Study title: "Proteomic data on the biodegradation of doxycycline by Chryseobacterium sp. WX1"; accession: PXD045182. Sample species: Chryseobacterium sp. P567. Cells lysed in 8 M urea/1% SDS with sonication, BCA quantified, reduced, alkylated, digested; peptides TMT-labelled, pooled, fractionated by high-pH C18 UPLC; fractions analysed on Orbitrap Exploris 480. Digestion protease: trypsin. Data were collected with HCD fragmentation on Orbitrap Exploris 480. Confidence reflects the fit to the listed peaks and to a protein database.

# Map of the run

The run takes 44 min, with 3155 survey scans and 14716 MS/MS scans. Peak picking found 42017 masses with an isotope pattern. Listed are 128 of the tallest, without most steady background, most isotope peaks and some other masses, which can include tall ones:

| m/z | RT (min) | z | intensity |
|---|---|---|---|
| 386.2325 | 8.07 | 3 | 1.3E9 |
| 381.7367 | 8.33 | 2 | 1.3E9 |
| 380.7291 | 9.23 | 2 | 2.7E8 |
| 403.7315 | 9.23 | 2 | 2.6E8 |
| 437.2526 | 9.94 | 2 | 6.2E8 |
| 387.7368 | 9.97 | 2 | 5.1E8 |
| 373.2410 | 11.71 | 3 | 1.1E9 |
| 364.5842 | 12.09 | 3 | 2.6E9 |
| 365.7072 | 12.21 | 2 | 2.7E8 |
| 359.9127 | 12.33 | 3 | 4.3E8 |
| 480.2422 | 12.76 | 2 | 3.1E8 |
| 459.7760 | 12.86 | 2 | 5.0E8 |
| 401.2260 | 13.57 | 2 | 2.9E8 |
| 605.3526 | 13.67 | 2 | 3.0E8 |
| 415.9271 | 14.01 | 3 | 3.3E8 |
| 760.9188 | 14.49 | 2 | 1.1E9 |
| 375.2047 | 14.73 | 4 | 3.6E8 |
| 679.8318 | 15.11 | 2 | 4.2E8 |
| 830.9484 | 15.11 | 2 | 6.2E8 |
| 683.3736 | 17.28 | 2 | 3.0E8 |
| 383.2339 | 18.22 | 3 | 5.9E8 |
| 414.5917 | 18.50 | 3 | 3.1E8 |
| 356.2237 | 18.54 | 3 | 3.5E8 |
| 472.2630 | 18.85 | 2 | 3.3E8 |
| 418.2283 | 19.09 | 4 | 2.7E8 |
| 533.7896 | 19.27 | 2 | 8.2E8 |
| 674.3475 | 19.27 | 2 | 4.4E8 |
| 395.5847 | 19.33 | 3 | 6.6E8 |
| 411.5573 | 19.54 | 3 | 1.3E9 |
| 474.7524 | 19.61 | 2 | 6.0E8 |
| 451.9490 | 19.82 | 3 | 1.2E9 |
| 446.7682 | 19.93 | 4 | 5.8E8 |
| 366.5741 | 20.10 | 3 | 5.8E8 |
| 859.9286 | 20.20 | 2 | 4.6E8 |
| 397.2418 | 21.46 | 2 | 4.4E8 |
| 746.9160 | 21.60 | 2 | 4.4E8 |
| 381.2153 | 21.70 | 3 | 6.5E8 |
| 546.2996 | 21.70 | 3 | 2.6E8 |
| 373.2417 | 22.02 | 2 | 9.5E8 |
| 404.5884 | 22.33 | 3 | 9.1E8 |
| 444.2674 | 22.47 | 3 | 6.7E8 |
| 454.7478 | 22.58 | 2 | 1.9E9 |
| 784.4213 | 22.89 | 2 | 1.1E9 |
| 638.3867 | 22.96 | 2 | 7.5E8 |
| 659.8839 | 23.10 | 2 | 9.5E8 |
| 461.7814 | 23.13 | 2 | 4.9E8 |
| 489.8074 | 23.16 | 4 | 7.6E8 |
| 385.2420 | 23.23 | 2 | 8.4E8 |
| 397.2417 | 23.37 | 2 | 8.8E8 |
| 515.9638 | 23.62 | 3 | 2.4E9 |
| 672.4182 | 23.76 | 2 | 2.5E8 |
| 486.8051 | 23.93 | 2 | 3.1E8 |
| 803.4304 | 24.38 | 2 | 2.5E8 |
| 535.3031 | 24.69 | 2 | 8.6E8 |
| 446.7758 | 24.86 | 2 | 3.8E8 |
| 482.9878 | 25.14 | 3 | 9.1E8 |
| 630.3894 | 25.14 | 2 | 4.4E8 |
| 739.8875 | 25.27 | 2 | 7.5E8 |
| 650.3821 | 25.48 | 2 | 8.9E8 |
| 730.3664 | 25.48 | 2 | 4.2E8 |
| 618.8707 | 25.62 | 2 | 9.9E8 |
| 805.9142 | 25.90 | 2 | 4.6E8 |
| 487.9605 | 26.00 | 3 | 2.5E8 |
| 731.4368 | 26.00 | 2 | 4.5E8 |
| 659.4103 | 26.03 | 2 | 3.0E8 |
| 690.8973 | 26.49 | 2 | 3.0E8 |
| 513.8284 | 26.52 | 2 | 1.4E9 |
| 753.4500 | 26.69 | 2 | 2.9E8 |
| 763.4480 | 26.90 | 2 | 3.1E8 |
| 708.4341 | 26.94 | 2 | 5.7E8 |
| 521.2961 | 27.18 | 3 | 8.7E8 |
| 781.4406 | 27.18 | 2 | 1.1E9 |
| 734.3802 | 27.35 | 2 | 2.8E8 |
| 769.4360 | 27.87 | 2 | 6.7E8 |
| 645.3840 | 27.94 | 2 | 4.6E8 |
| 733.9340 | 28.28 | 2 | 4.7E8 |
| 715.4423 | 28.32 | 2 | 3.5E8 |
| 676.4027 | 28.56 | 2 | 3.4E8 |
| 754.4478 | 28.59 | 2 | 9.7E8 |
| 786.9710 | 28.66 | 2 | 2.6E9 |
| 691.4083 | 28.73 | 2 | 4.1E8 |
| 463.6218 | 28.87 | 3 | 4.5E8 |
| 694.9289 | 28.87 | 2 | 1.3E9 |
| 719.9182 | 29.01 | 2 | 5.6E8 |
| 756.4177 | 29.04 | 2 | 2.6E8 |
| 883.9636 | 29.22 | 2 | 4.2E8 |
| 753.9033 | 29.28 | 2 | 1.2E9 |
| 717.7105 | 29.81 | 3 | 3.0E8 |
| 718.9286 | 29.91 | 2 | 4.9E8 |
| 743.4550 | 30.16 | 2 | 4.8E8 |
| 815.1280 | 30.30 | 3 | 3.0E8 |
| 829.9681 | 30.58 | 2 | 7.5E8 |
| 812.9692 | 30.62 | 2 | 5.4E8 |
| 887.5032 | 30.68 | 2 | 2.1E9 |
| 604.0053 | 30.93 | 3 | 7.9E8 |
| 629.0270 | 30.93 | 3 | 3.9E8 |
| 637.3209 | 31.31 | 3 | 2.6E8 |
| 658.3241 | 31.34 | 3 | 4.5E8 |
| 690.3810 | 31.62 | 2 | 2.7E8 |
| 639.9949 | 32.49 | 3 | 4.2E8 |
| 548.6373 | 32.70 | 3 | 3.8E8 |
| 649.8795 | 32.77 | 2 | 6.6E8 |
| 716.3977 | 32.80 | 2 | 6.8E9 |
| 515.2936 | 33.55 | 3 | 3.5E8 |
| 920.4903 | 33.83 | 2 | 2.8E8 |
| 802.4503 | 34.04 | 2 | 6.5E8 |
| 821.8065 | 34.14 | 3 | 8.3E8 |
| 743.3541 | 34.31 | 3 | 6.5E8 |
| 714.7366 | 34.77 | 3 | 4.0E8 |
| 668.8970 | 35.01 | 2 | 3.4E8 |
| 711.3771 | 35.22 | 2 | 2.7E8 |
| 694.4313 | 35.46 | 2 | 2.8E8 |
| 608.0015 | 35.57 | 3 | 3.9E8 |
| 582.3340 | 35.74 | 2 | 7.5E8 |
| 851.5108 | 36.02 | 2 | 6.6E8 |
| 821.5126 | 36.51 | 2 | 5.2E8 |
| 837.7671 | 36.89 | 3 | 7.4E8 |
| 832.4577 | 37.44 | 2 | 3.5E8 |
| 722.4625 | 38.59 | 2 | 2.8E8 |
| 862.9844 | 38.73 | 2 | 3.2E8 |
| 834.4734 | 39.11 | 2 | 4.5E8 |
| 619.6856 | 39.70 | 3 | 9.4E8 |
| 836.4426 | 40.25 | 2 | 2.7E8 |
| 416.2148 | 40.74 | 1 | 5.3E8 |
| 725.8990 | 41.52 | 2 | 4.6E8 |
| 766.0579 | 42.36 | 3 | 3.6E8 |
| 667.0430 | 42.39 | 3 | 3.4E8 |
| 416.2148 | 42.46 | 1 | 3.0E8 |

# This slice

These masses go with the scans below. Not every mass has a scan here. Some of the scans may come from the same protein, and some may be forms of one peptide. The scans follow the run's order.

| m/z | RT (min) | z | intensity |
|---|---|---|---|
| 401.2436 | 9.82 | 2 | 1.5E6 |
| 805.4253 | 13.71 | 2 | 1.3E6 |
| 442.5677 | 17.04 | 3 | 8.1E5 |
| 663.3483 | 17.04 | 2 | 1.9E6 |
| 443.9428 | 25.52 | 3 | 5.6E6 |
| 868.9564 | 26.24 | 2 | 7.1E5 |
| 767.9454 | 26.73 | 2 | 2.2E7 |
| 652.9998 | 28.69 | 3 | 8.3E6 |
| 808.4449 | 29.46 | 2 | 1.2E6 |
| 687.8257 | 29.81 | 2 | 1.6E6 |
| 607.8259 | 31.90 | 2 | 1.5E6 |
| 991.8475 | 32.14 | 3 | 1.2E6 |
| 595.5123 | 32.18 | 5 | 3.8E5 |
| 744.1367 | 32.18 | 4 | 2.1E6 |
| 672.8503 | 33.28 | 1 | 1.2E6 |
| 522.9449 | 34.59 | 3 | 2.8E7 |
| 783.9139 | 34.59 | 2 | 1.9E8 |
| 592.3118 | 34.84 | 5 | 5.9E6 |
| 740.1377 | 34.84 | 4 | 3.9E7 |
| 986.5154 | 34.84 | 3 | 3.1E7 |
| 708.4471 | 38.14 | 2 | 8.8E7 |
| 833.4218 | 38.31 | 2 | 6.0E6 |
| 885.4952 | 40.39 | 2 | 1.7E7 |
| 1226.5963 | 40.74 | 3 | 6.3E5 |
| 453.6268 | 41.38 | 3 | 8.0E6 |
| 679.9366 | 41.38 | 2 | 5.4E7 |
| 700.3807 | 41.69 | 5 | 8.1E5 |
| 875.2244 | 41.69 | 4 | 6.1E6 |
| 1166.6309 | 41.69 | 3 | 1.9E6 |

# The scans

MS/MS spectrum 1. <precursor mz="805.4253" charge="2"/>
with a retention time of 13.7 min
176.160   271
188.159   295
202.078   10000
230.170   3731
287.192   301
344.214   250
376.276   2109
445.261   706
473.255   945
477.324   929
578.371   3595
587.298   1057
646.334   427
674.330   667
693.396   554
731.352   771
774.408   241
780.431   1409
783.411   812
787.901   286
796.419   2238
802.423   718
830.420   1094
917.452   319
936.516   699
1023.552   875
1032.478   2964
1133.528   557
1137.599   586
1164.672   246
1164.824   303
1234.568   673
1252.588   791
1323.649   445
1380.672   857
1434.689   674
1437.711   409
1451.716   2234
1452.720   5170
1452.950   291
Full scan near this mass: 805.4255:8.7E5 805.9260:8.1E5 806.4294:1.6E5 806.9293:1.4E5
Explained peaks: 376.28 is y1 +K[+229.1629]; 477.32 is y2 +T; 578.37 is y3 +T; 693.40 is y4 +D; 780.43 is y5 +S; 936.52 is y7 +GV; 1023.55 is y8 +S; 1137.60 is y9 +N; 1323.65 is y11 +GE; 287.19 is b1 +[+229.1629]-G; 344.21 is b2 +G; 473.26 is b3 +E; 587.30 is b4 +N; 674.33 is b5 +S; 731.35 is b6 +G; 830.42 is b7 +V; 917.45 is b8 +S; 1032.48 is b9 +D; 1133.53 is b10 +T; 1234.57 is b11 +T; 445.26 is a3; 646.33 is a5; 802.42 is a7; 796.42 is precursor-H2O++; 230.17 is tag ion
ID: [+229.1629]-GGENSGVSDTTK[+229.1629]
How sure: 99%

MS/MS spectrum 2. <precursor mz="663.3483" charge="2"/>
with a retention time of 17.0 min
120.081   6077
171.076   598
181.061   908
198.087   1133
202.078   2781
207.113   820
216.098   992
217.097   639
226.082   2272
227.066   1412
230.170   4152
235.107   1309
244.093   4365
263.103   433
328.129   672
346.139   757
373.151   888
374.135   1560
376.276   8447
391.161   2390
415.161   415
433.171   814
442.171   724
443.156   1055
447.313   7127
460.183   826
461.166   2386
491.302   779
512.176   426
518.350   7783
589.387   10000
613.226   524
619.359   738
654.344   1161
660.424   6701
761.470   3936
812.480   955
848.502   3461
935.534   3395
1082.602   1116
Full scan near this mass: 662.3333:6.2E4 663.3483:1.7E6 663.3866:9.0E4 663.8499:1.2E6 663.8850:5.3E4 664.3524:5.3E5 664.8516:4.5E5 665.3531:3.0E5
Explained peaks: 376.28 is y1 +K[+229.1629]; 447.31 is y2 +A; 518.35 is y3 +A; 589.39 is y4 +A; 660.42 is y5 +A; 761.47 is y6 +T; 848.50 is y7 +S; 935.53 is y8 +S; 1082.60 is y9 +F; 244.09 is b2 +QD; 391.16 is b3 +F; 226.08 is b2-H2O; 227.07 is b2-NH3; 373.15 is b3-H2O; 374.14 is b3-NH3; 460.18 is b4-H2O; 461.17 is b4-NH3; 216.10 is a2; 654.34 is precursor-H2O++; 207.11 is FS-CO internal; 217.10 is FS-H2O internal; 235.11 is FS internal; 263.10 is DF internal; 120.08 is immonium F; 230.17 is tag ion
ID: QDFSSTAAAAK[+229.1629]
How sure: 99%

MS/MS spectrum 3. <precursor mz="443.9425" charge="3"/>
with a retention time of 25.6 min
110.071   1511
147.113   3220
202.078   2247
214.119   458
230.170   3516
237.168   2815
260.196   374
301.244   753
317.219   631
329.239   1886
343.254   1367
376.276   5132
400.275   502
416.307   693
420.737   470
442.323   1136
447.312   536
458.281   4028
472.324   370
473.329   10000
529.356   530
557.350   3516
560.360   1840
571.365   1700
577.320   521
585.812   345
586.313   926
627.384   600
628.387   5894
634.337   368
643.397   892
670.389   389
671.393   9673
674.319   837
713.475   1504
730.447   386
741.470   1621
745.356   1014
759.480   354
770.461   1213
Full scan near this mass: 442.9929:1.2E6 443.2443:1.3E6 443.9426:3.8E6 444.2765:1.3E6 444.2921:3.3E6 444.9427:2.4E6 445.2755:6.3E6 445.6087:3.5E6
Explained peaks: 376.28 is y1 +K[+229.1629]; 473.33 is y2 +P; 237.17 is y2++; 560.36 is y3 +S; 329.24 is b1 +[+229.1629]-V; 458.28 is b2 +E; 557.35 is b3 +V; 671.39 is b4 +N; 770.46 is b5 +V; 301.24 is a1; 529.36 is a3; 643.40 is a4; 214.12 is VN internal; 230.17 is tag ion
ID: [+229.1629]-VEVNVSPK[+229.1629]
How sure: 99%

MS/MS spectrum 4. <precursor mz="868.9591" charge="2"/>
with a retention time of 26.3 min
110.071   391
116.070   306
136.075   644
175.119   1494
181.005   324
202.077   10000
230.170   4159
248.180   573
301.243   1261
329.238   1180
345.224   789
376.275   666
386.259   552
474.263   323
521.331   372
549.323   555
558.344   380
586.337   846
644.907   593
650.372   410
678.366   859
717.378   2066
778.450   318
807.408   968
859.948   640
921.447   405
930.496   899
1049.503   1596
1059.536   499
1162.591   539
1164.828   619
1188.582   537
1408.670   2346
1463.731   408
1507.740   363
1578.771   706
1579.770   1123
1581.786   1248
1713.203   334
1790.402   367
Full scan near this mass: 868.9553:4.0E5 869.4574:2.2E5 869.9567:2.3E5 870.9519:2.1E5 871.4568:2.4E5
Explained peaks: 175.12 is y1 +R; 345.22 is y3 +AV; 474.26 is y4 +E; 930.50 is y9; 1059.54 is y10 +E; 1188.58 is y11 +E; 1408.67 is y13 +GY; 329.24 is b1 +[+229.1629]-V; 386.26 is b2 +G; 549.32 is b3 +Y; 678.37 is b4 +E; 807.41 is b5 +E; 921.45 is b7 +GG; 1049.50 is b8 +Q; 1162.59 is b9 +L; 1463.73 is b12 +TEA; 301.24 is a1; 521.33 is a3; 650.37 is a4; 859.95 is precursor-H2O++; 136.08 is immonium Y; 230.17 is tag ion
ID: [+229.1629]-VGYEEGGQLTEAVR
How sure: 90%

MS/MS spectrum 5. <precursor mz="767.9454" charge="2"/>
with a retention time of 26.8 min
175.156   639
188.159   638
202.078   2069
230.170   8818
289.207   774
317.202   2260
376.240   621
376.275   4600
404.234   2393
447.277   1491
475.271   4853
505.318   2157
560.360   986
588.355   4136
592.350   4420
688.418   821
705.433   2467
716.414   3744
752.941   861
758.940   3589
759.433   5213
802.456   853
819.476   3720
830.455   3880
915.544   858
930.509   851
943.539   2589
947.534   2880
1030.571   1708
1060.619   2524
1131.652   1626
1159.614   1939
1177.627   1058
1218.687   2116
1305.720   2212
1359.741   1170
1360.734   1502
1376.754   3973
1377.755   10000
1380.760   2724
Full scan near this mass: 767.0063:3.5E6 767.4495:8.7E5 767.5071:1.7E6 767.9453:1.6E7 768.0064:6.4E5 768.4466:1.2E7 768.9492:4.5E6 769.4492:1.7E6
Explained peaks: 376.28 is y1 +K[+229.1629]; 505.32 is y2 +E; 592.35 is y3 +S; 705.43 is y4 +L; 819.48 is y5 +N; 947.53 is y6 +Q; 1060.62 is y7 +L; 1131.65 is y8 +A; 1218.69 is y9 +S; 317.20 is b1 +[+229.1629]-S; 404.23 is b2 +S; 475.27 is b3 +A; 588.36 is b4 +L; 716.41 is b5 +Q; 830.46 is b6 +N; 943.54 is b7 +L; 1030.57 is b8 +S; 1159.61 is b9 +E; 802.46 is y5-NH3; 930.51 is y6-NH3; 289.21 is a1; 376.24 is a2; 447.28 is a3; 560.36 is a4; 688.42 is a5; 915.54 is a7; 758.94 is precursor-H2O++; 759.43 is precursor-NH3++; 230.17 is tag ion
ID: [+229.1629]-SSALQNLSEK[+229.1629]
How sure: 99%

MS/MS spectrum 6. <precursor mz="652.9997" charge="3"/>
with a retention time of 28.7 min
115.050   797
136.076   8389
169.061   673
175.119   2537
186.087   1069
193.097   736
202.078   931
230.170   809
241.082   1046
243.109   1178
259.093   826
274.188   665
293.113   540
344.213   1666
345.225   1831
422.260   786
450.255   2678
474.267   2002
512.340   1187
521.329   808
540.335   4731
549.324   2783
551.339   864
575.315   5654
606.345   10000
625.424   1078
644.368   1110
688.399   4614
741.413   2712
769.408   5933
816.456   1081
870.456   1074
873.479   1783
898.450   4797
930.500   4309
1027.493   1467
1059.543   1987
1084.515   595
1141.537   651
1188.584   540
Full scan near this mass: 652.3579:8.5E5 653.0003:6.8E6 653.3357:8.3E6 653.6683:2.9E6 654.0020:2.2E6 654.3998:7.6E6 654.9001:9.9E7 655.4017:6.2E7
Relative to scan 4, the neutral mass is about 220.07 Da heavier. Recurring here: that scan's y1, y3, y4, y9, y10 and y11. Shifted by that mass: that scan's b1 to 549.32 (b3 here), b2 to 606.35 (b4 here), b3 to 769.41 (b5 here), b4 to 898.45 (b6 here), b5 to 1027.49 (b7 here).
Explained peaks: 175.12 is y1 +R; 274.19 is y2 +V; 345.23 is y3 +A; 474.27 is y4 +E; 575.32 is y5 +T; 688.40 is y6 +L; 816.46 is y7 +Q; 873.48 is y8 +G; 930.50 is y9 +G; 1059.54 is y10 +E; 1188.58 is y11 +E; 450.26 is b2 +[+229.1629]-GY; 549.32 is b3 +V; 606.35 is b4 +G; 769.41 is b5 +Y; 898.45 is b6 +E; 1027.49 is b7 +E; 1084.52 is b8 +G; 1141.54 is b9 +G; 422.26 is a2; 521.33 is a3; 741.41 is a5; 870.46 is a6; 115.05 is GG internal; 186.09 is GQ internal; 241.08 is EE-H2O internal; 243.11 is GGQ internal; 259.09 is EE internal; 293.11 is YE internal; 136.08 is immonium Y; 230.17 is tag ion
ID: [+229.1629]-GYVGYEEGGQLTEAVR
How sure: 99%

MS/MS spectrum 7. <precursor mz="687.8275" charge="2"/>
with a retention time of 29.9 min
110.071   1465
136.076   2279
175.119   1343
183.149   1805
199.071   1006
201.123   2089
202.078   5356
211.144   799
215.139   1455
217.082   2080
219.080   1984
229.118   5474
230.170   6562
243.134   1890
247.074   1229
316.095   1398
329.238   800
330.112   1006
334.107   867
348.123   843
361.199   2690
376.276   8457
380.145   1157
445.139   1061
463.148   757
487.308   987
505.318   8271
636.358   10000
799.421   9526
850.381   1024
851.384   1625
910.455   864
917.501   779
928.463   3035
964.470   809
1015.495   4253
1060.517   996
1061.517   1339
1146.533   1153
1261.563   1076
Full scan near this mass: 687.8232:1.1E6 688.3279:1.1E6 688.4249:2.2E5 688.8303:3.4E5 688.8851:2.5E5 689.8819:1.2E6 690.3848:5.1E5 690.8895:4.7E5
Explained peaks: 376.28 is y1 +K[+229.1629]; 505.32 is y2 +E; 636.36 is y3 +M; 799.42 is y4 +Y; 928.46 is y5 +E; 1015.50 is y6 +S; 1146.53 is y7 +M; 1261.56 is y8 +D; 229.12 is b2 +ID; 487.31 is y2-H2O; 910.46 is y5-H2O; 201.12 is a2; 199.07 is SE-H2O internal; 217.08 is SE internal; 219.08 is MS internal; 247.07 is DM internal; 316.10 is DMS-H2O internal; 330.11 is MSE-H2O internal; 334.11 is DMS internal; 348.12 is MSE internal; 380.15 is SEY internal; 463.15 is DMSE internal; 136.08 is immonium Y; 230.17 is tag ion
ID: IDMSEYMEK[+229.1629]
How sure: 99%

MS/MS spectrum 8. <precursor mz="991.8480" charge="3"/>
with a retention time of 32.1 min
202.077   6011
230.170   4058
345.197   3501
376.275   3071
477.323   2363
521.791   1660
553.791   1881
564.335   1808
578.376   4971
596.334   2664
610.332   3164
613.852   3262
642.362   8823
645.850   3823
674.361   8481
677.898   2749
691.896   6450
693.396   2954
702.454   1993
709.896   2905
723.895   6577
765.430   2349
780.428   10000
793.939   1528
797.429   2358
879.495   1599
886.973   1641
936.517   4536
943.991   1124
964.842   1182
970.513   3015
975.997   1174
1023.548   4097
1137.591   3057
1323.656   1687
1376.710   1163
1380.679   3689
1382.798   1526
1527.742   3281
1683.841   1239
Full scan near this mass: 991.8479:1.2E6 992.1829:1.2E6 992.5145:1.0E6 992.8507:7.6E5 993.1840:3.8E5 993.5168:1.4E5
Compared with scan 1, the neutral mass is about 1363.69 Da heavier. The peaks in common include that scan's y2, y3, y4, y5, y7, y8, y9 and y11.
Explained peaks: 376.28 is y1 +K[+229.1629]; 477.32 is y2 +T; 578.38 is y3 +T; 693.40 is y4 +D; 780.43 is y5 +S; 879.50 is y6 +V; 936.52 is y7 +G; 1023.55 is y8 +S; 1137.59 is y9 +N; 1323.66 is y11 +GE; 1380.68 is y12 +G; 1527.74 is y13 +F; 1683.84 is y15 +GV; 345.20 is b1 +[+229.1629]-D; 702.45 is b2 +K[+229.1629]; 553.79 is b5++ +PM[+15.9949]C[+57.0215]; 610.33 is b6++ +I; 645.85 is b7++ +A; 674.36 is b8++ +G; 723.90 is b9++ +V; 797.43 is b10++ +F; 976.00 is b14++; 970.51 is precursor-CH4SO+++; 230.17 is tag ion
ID: [+229.1629]-DK[+229.1629]PM[+15.9949]C[+57.0215]IAGVFGGENSGVSDTTK[+229.1629]
How sure: 99%

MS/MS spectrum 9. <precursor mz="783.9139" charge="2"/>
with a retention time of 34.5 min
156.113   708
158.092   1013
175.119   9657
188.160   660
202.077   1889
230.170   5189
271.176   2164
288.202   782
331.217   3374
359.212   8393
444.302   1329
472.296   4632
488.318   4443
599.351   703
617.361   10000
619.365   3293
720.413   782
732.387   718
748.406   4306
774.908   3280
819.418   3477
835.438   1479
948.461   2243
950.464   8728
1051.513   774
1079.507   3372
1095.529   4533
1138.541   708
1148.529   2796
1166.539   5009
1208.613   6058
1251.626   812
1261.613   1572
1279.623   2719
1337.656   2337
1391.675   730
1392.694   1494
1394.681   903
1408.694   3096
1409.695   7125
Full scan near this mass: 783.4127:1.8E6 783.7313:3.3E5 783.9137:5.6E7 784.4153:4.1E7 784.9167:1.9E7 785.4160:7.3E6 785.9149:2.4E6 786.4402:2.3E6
Explained peaks: 175.12 is y1 +R; 288.20 is y2 +I; 488.32 is y4 +SL; 617.36 is y5 +E; 732.39 is y6 +D; 819.42 is y7 +S; 948.46 is y8 +E; 1095.53 is y9 +F; 1208.61 is y10 +L; 359.21 is b1 +[+229.1629]-E; 472.30 is b2 +L; 619.37 is b3 +F; 748.41 is b4 +E; 835.44 is b5 +S; 950.46 is b6 +D; 1079.51 is b7 +E; 1166.54 is b8 +S; 1279.62 is b9 +L; 158.09 is y1-NH3; 271.18 is y2-NH3; 599.35 is y5-H2O; 1148.53 is b8-H2O; 1261.61 is b9-H2O; 331.22 is a1; 444.30 is a2; 720.41 is a4; 1051.51 is a7; 1138.54 is a8; 1251.63 is a9; 774.91 is precursor-H2O++; 230.17 is tag ion
ID: [+229.1629]-ELFESDESLIR
How sure: 99%

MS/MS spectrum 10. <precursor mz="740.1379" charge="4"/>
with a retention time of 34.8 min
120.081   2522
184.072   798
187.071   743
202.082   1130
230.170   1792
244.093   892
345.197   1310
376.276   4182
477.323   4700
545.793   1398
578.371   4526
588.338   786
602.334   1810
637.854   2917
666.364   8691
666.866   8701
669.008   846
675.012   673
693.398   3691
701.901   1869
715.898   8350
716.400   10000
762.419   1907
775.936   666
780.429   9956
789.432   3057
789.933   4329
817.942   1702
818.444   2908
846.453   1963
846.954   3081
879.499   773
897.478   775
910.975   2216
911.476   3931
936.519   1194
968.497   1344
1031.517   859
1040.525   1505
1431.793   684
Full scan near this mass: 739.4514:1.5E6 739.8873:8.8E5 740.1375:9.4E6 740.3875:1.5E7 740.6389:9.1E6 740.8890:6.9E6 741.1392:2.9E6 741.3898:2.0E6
Compared with scan 8, the neutral mass is about 16.00 Da lighter. The peaks in common include that scan's b1, y1, y2, y3, y4, y5, y6 and y7. Shifted by that mass, divided by the ion's charge: scan 8's b5++ to 545.79, b6++ to 602.33, b7++ to 637.85, b8++ to 666.36, b9++ to 715.90.
Explained peaks: 376.28 is y1 +K[+229.1629]; 477.32 is y2 +T; 578.37 is y3 +T; 693.40 is y4 +D; 780.43 is y5 +S; 879.50 is y6 +V; 936.52 is y7 +G; 345.20 is b1 +[+229.1629]-D; 545.79 is b5++; 602.33 is b6++ +I; 637.85 is b7++ +A; 666.36 is b8++ +G; 715.90 is b9++ +V; 789.43 is b10++ +F; 817.94 is b11++ +G; 846.45 is b12++ +G; 910.98 is b13++ +E; 762.42 is y5-H2O; 1031.52 is b16-NH3++; 184.07 is NS-H2O internal; 187.07 is GE internal; 202.08 is NS internal; 244.09 is EN internal; 120.08 is immonium F; 230.17 is tag ion; 666.87 is b8++ isotope; 716.40 is b9++ isotope; 789.93 is b10++ isotope; 818.44 is b11++ isotope; 846.95 is b12++ isotope; 911.48 is b13++ isotope
ID: [+229.1629]-DK[+229.1629]PMC[+57.0215]IAGVFGGENSGVSDTTK[+229.1629]
How sure: 99%

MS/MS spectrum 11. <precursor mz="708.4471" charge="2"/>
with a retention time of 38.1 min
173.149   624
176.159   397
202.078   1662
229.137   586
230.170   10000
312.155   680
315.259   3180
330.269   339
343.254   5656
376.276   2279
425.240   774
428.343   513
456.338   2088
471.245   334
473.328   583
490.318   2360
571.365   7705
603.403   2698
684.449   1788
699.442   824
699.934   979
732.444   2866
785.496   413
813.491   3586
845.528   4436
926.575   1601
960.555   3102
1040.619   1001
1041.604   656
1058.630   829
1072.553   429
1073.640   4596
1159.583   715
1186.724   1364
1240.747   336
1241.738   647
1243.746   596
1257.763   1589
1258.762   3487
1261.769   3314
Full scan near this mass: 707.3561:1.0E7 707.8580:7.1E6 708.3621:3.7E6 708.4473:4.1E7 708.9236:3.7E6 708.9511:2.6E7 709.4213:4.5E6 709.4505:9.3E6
Explained peaks: 376.28 is y1 +K[+229.1629]; 490.32 is y2 +N; 603.40 is y3 +L; 732.44 is y4 +E; 845.53 is y5 +I; 960.56 is y6 +D; 1073.64 is y7 +I; 343.25 is b1 +[+229.1629]-I; 456.34 is b2 +I; 571.37 is b3 +D; 684.45 is b4 +I; 813.49 is b5 +E; 926.58 is b6 +L; 1040.62 is b7 +N; 315.26 is a1; 428.34 is a2; 785.50 is a5; 699.44 is precursor-H2O++; 699.93 is precursor-NH3++; 471.25 is IDIE internal; 230.17 is tag ion
ID: [+229.1629]-IIDIELNK[+229.1629]
How sure: 50%
Other candidates: [+229.1629]-IIDLELNK[+229.1629] (prob. 50%)
The sequence fits with Ile and with Leu.

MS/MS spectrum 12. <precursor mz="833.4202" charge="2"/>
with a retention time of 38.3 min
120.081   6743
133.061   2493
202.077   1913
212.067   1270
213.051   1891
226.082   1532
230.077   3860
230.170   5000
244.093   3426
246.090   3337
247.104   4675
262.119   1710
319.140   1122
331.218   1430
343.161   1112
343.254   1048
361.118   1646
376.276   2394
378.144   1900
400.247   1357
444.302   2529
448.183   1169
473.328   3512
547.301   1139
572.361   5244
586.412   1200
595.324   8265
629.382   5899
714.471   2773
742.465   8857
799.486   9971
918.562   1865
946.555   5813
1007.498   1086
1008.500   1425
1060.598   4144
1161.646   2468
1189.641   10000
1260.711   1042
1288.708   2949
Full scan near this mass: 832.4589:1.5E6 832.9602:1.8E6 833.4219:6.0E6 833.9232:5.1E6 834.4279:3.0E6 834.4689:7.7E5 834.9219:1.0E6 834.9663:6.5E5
Explained peaks: 133.06 is y1 +N; 247.10 is y2 +N; 378.14 is y3 +M; 331.22 is b1 +[+229.1629]-T; 444.30 is b2 +L; 572.36 is b3 +Q; 629.38 is b4 +G; 742.47 is b5 +L; 799.49 is b6 +G; 946.56 is b7 +F; 1060.60 is b8 +N; 1189.64 is b9 +E; 1288.71 is b10 +V; 230.08 is y2-NH3; 361.12 is y3-NH3; 714.47 is a5; 918.56 is a7; 1161.65 is a9; 1260.71 is a10; 226.08 is NE-H2O internal; 244.09 is NE internal; 246.09 is MN internal; 262.12 is FN internal; 319.14 is GFN internal; 343.16 is NEV internal; 448.18 is GFNE internal; 120.08 is immonium F; 230.17 is tag ion
ID: [+229.1629]-TLQGLGFNEVMNN
How sure: 90%

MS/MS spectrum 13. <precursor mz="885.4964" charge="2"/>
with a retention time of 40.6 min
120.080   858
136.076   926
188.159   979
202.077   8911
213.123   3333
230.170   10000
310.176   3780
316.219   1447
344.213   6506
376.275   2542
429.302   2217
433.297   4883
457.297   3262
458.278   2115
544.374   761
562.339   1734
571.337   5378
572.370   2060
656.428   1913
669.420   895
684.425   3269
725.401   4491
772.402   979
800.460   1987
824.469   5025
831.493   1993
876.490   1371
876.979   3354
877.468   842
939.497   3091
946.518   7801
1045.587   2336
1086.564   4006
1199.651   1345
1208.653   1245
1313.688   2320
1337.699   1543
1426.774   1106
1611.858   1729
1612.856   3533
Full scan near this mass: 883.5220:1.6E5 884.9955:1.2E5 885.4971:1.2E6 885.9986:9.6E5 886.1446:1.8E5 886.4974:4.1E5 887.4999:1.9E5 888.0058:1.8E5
Explained peaks: 376.28 is y1 +K[+229.1629]; 433.30 is y2 +G; 562.34 is y3 +E; 725.40 is y4 +Y; 824.47 is y5 +V; 939.50 is y6 +D; 1086.56 is y7 +F; 1199.65 is y8 +L; 1313.69 is y9 +N; 1426.77 is y10 +I; 344.21 is b1 +[+229.1629]-N; 457.30 is b2 +I; 571.34 is b3 +N; 684.43 is b4 +L; 831.49 is b5 +F; 946.52 is b6 +D; 1045.59 is b7 +V; 1208.65 is b8 +Y; 1337.70 is b9 +E; 316.22 is a1; 429.30 is a2; 656.43 is a4; 876.49 is precursor-H2O++; 876.98 is precursor-NH3++; 120.08 is immonium F; 136.08 is immonium Y; 230.17 is tag ion
ID: [+229.1629]-NINLFDVYEGK[+229.1629]
How sure: 99%

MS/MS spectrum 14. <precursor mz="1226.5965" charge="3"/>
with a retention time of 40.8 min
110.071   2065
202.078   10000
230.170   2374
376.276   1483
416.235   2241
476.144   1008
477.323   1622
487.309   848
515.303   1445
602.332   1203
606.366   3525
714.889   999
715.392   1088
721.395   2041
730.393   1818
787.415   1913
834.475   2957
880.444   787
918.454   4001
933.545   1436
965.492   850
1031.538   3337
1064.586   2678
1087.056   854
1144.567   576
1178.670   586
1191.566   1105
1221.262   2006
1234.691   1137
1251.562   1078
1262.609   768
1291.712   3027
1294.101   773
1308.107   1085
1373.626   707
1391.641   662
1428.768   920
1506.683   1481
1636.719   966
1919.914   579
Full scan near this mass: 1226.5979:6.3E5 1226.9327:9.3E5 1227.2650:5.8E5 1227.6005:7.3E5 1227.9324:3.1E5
Explained peaks: 376.28 is y1 +K[+229.1629]; 477.32 is y2 +T; 606.37 is y3 +E; 721.40 is y4 +D; 834.48 is y5 +L; 933.55 is y6 +V; 1064.59 is y7 +M; 1234.69 is y9 +GI; 1291.71 is y10 +G; 1428.77 is y11 +H; 714.89 is y11++; 880.44 is y14++ +SED; 965.49 is y16++ +GL; 416.24 is b2 +[+229.1629]-GE; 515.30 is b3 +V; 602.33 is b4 +S; 730.39 is b5 +Q; 787.42 is b6 +G; 918.45 is b7 +M; 1031.54 is b8 +I; 1191.57 is b9 +C[+57.0215]; 1262.61 is b10 +A; 1391.64 is b11 +E; 1506.68 is b12 +D; 487.31 is a3; 476.14 is C[+57.0215]AED internal; 110.07 is immonium H; 230.17 is tag ion; 715.39 is y11++ isotope
ID: [+229.1629]-GEVSQGMIC[+57.0215]AEDELGLSEDHGGIMVLDETK[+229.1629]
How sure: 99%

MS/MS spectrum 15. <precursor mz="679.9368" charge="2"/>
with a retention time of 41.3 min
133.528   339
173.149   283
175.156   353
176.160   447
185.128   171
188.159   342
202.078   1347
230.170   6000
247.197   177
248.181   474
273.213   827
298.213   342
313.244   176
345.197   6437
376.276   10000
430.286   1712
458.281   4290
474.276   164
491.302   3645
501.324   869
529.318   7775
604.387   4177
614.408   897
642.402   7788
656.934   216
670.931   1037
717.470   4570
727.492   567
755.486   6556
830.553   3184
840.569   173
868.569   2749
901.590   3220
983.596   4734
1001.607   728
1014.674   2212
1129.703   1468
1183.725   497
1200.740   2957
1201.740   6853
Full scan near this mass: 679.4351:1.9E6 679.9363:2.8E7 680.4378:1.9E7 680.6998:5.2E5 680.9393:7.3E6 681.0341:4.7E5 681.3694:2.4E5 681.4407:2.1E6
Explained peaks: 376.28 is y1 +K[+229.1629]; 491.30 is y2 +D; 604.39 is y3 +I; 717.47 is y4 +L; 830.55 is y5 +L; 901.59 is y6 +A; 1014.67 is y7 +L; 345.20 is b1 +[+229.1629]-D; 458.28 is b2 +L; 529.32 is b3 +A; 642.40 is b4 +L; 755.49 is b5 +L; 868.57 is b6 +I; 983.60 is b7 +D; 474.28 is y2-NH3; 430.29 is a2; 501.32 is a3; 614.41 is a4; 727.49 is a5; 840.57 is a6; 670.93 is precursor-H2O++; 185.13 is LA internal; 298.21 is LAL internal; 230.17 is tag ion
ID: [+229.1629]-DLALLIDK[+229.1629]
How sure: 99%

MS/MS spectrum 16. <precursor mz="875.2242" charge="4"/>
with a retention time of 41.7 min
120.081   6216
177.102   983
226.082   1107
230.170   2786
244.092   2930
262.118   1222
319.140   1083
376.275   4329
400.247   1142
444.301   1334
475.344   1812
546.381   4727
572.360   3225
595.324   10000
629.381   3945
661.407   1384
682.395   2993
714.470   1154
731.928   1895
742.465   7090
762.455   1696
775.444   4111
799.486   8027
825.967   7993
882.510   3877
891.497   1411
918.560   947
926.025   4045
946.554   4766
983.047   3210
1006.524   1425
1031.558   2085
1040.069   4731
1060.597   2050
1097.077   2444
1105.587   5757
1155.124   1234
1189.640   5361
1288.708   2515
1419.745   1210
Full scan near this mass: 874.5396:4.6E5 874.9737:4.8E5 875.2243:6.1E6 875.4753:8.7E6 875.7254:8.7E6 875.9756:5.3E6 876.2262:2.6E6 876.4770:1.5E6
Relative to scan 12, this peptide measures about 1832.04 Da heavier. Shared peaks include scan 12's b3, b4, b5, b6, b7, b8, b9 and b10.
Explained peaks: 376.28 is y1 +K[+229.1629]; 475.34 is y2 +V; 546.38 is y3 +A; 661.41 is y4 +D; 762.46 is y5 +T; 891.50 is y6 +E; 1006.52 is y7 +D; 682.40 is y8++ +K[+229.1629]; 731.93 is y9++ +V; 775.44 is y10++ +S; 825.97 is y11++ +T; 882.51 is y12++ +L; 926.03 is y13++ +S; 983.05 is y14++ +N; 1040.07 is y15++ +N; 1105.59 is y16++ +M; 1155.12 is y17++ +V; 444.30 is b2 +[+229.1629]-TL; 572.36 is b3 +Q; 629.38 is b4 +G; 742.47 is b5 +L; 799.49 is b6 +G; 946.55 is b7 +F; 1060.60 is b8 +N; 1189.64 is b9 +E; 1288.71 is b10 +V; 1419.75 is b11 +M; 1031.56 is y15-NH3++; 1097.08 is y16-NH3++; 714.47 is a5; 918.56 is a7; 226.08 is NE-H2O internal; 244.09 is NE internal; 262.12 is FN internal; 319.14 is GFN internal; 120.08 is immonium F; 230.17 is tag ion
ID: [+229.1629]-TLQGLGFNEVMNNSLTSVK[+229.1629]DETDAVK[+229.1629]
How sure: 99%

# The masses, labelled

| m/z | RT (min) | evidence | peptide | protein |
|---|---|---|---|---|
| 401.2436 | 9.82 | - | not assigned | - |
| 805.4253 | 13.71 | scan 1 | [+229.1629]-GGENSGVSDTTK[+229.1629] | pheT |
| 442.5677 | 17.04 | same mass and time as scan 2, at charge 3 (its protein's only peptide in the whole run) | QDFSSTAAAAK[+229.1629] | Bifunctional chorismate mutase/prephenate dehydratase (A0A0N0ZWS3) (rests on one peptide) |
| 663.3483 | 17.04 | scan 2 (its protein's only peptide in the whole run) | QDFSSTAAAAK[+229.1629] | Bifunctional chorismate mutase/prephenate dehydratase (A0A0N0ZWS3) (rests on one peptide) |
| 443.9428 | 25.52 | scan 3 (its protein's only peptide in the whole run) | [+229.1629]-VEVNVSPK[+229.1629] | DUF5103 domain-containing protein (A0A411DK97) (rests on one peptide) |
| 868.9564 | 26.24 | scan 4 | [+229.1629]-VGYEEGGQLTEAVR | ATP-dependent Clp protease ATP-binding subunit (A0A411DS13) |
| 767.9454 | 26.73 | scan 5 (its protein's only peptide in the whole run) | [+229.1629]-SSALQNLSEK[+229.1629] | Trehalase (A0A411DK96) (rests on one peptide) |
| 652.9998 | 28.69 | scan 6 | [+229.1629]-GYVGYEEGGQLTEAVR | ATP-dependent Clp protease ATP-binding subunit (A0A411DS13) |
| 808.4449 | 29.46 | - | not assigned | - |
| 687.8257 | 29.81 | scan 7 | IDMSEYMEK[+229.1629] | ATP-dependent Clp protease ATP-binding subunit (A0A411DS13) |
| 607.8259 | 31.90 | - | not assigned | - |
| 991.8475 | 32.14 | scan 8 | [+229.1629]-DK[+229.1629]PM[+15.9949]C[+57.0215]IAGVFGGENSGVSDTTK[+229.1629] | pheT |
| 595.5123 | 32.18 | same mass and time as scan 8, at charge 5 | [+229.1629]-DK[+229.1629]PM[+15.9949]C[+57.0215]IAGVFGGENSGVSDTTK[+229.1629] | pheT |
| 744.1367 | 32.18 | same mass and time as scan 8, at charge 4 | [+229.1629]-DK[+229.1629]PM[+15.9949]C[+57.0215]IAGVFGGENSGVSDTTK[+229.1629] | pheT |
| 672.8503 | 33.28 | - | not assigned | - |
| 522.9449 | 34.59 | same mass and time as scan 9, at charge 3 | [+229.1629]-ELFESDESLIR | ATP-dependent Clp protease ATP-binding subunit (A0A411DS13) |
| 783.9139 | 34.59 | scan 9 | [+229.1629]-ELFESDESLIR | ATP-dependent Clp protease ATP-binding subunit (A0A411DS13) |
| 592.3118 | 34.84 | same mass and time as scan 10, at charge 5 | [+229.1629]-DK[+229.1629]PMC[+57.0215]IAGVFGGENSGVSDTTK[+229.1629] | pheT |
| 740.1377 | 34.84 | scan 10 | [+229.1629]-DK[+229.1629]PMC[+57.0215]IAGVFGGENSGVSDTTK[+229.1629] | pheT |
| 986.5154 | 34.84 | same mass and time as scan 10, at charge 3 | [+229.1629]-DK[+229.1629]PMC[+57.0215]IAGVFGGENSGVSDTTK[+229.1629] | pheT |
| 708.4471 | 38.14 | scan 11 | [+229.1629]-IIDIELNK[+229.1629] (I or L uncertain) | ATP-dependent Clp protease ATP-binding subunit (A0A411DS13) |
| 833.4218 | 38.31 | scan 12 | [+229.1629]-TLQGLGFNEVMNN | pheT |
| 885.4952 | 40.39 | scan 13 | [+229.1629]-NINLFDVYEGK[+229.1629] | pheT |
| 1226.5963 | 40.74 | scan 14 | [+229.1629]-GEVSQGMIC[+57.0215]AEDELGLSEDHGGIMVLDETK[+229.1629] | a variant or close relative of pheT |
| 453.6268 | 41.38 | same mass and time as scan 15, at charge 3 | [+229.1629]-DLALLIDK[+229.1629] | pheT |
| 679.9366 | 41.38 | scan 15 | [+229.1629]-DLALLIDK[+229.1629] | pheT |
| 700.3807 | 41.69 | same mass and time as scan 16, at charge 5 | [+229.1629]-TLQGLGFNEVMNNSLTSVK[+229.1629]DETDAVK[+229.1629] | pheT |
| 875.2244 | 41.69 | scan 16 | [+229.1629]-TLQGLGFNEVMNNSLTSVK[+229.1629]DETDAVK[+229.1629] | pheT |
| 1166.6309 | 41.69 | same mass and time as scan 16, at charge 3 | [+229.1629]-TLQGLGFNEVMNNSLTSVK[+229.1629]DETDAVK[+229.1629] | pheT |

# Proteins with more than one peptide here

- Scans 1, 8, 10, 12, 13, 14, 15 and 16: 7 peptides of Phenylalanine--tRNA ligase beta subunit (pheT, A0A411DMG8, Chryseobacterium indologenes) or of its close relatives.
- Scans 4, 6, 7, 9 and 11: 5 peptides of ATP-dependent Clp protease ATP-binding subunit (EU348_18980, A0A411DS13, Chryseobacterium indologenes). These scans cover residues 583-602, 614-629 and 746-753 of its 844 residues.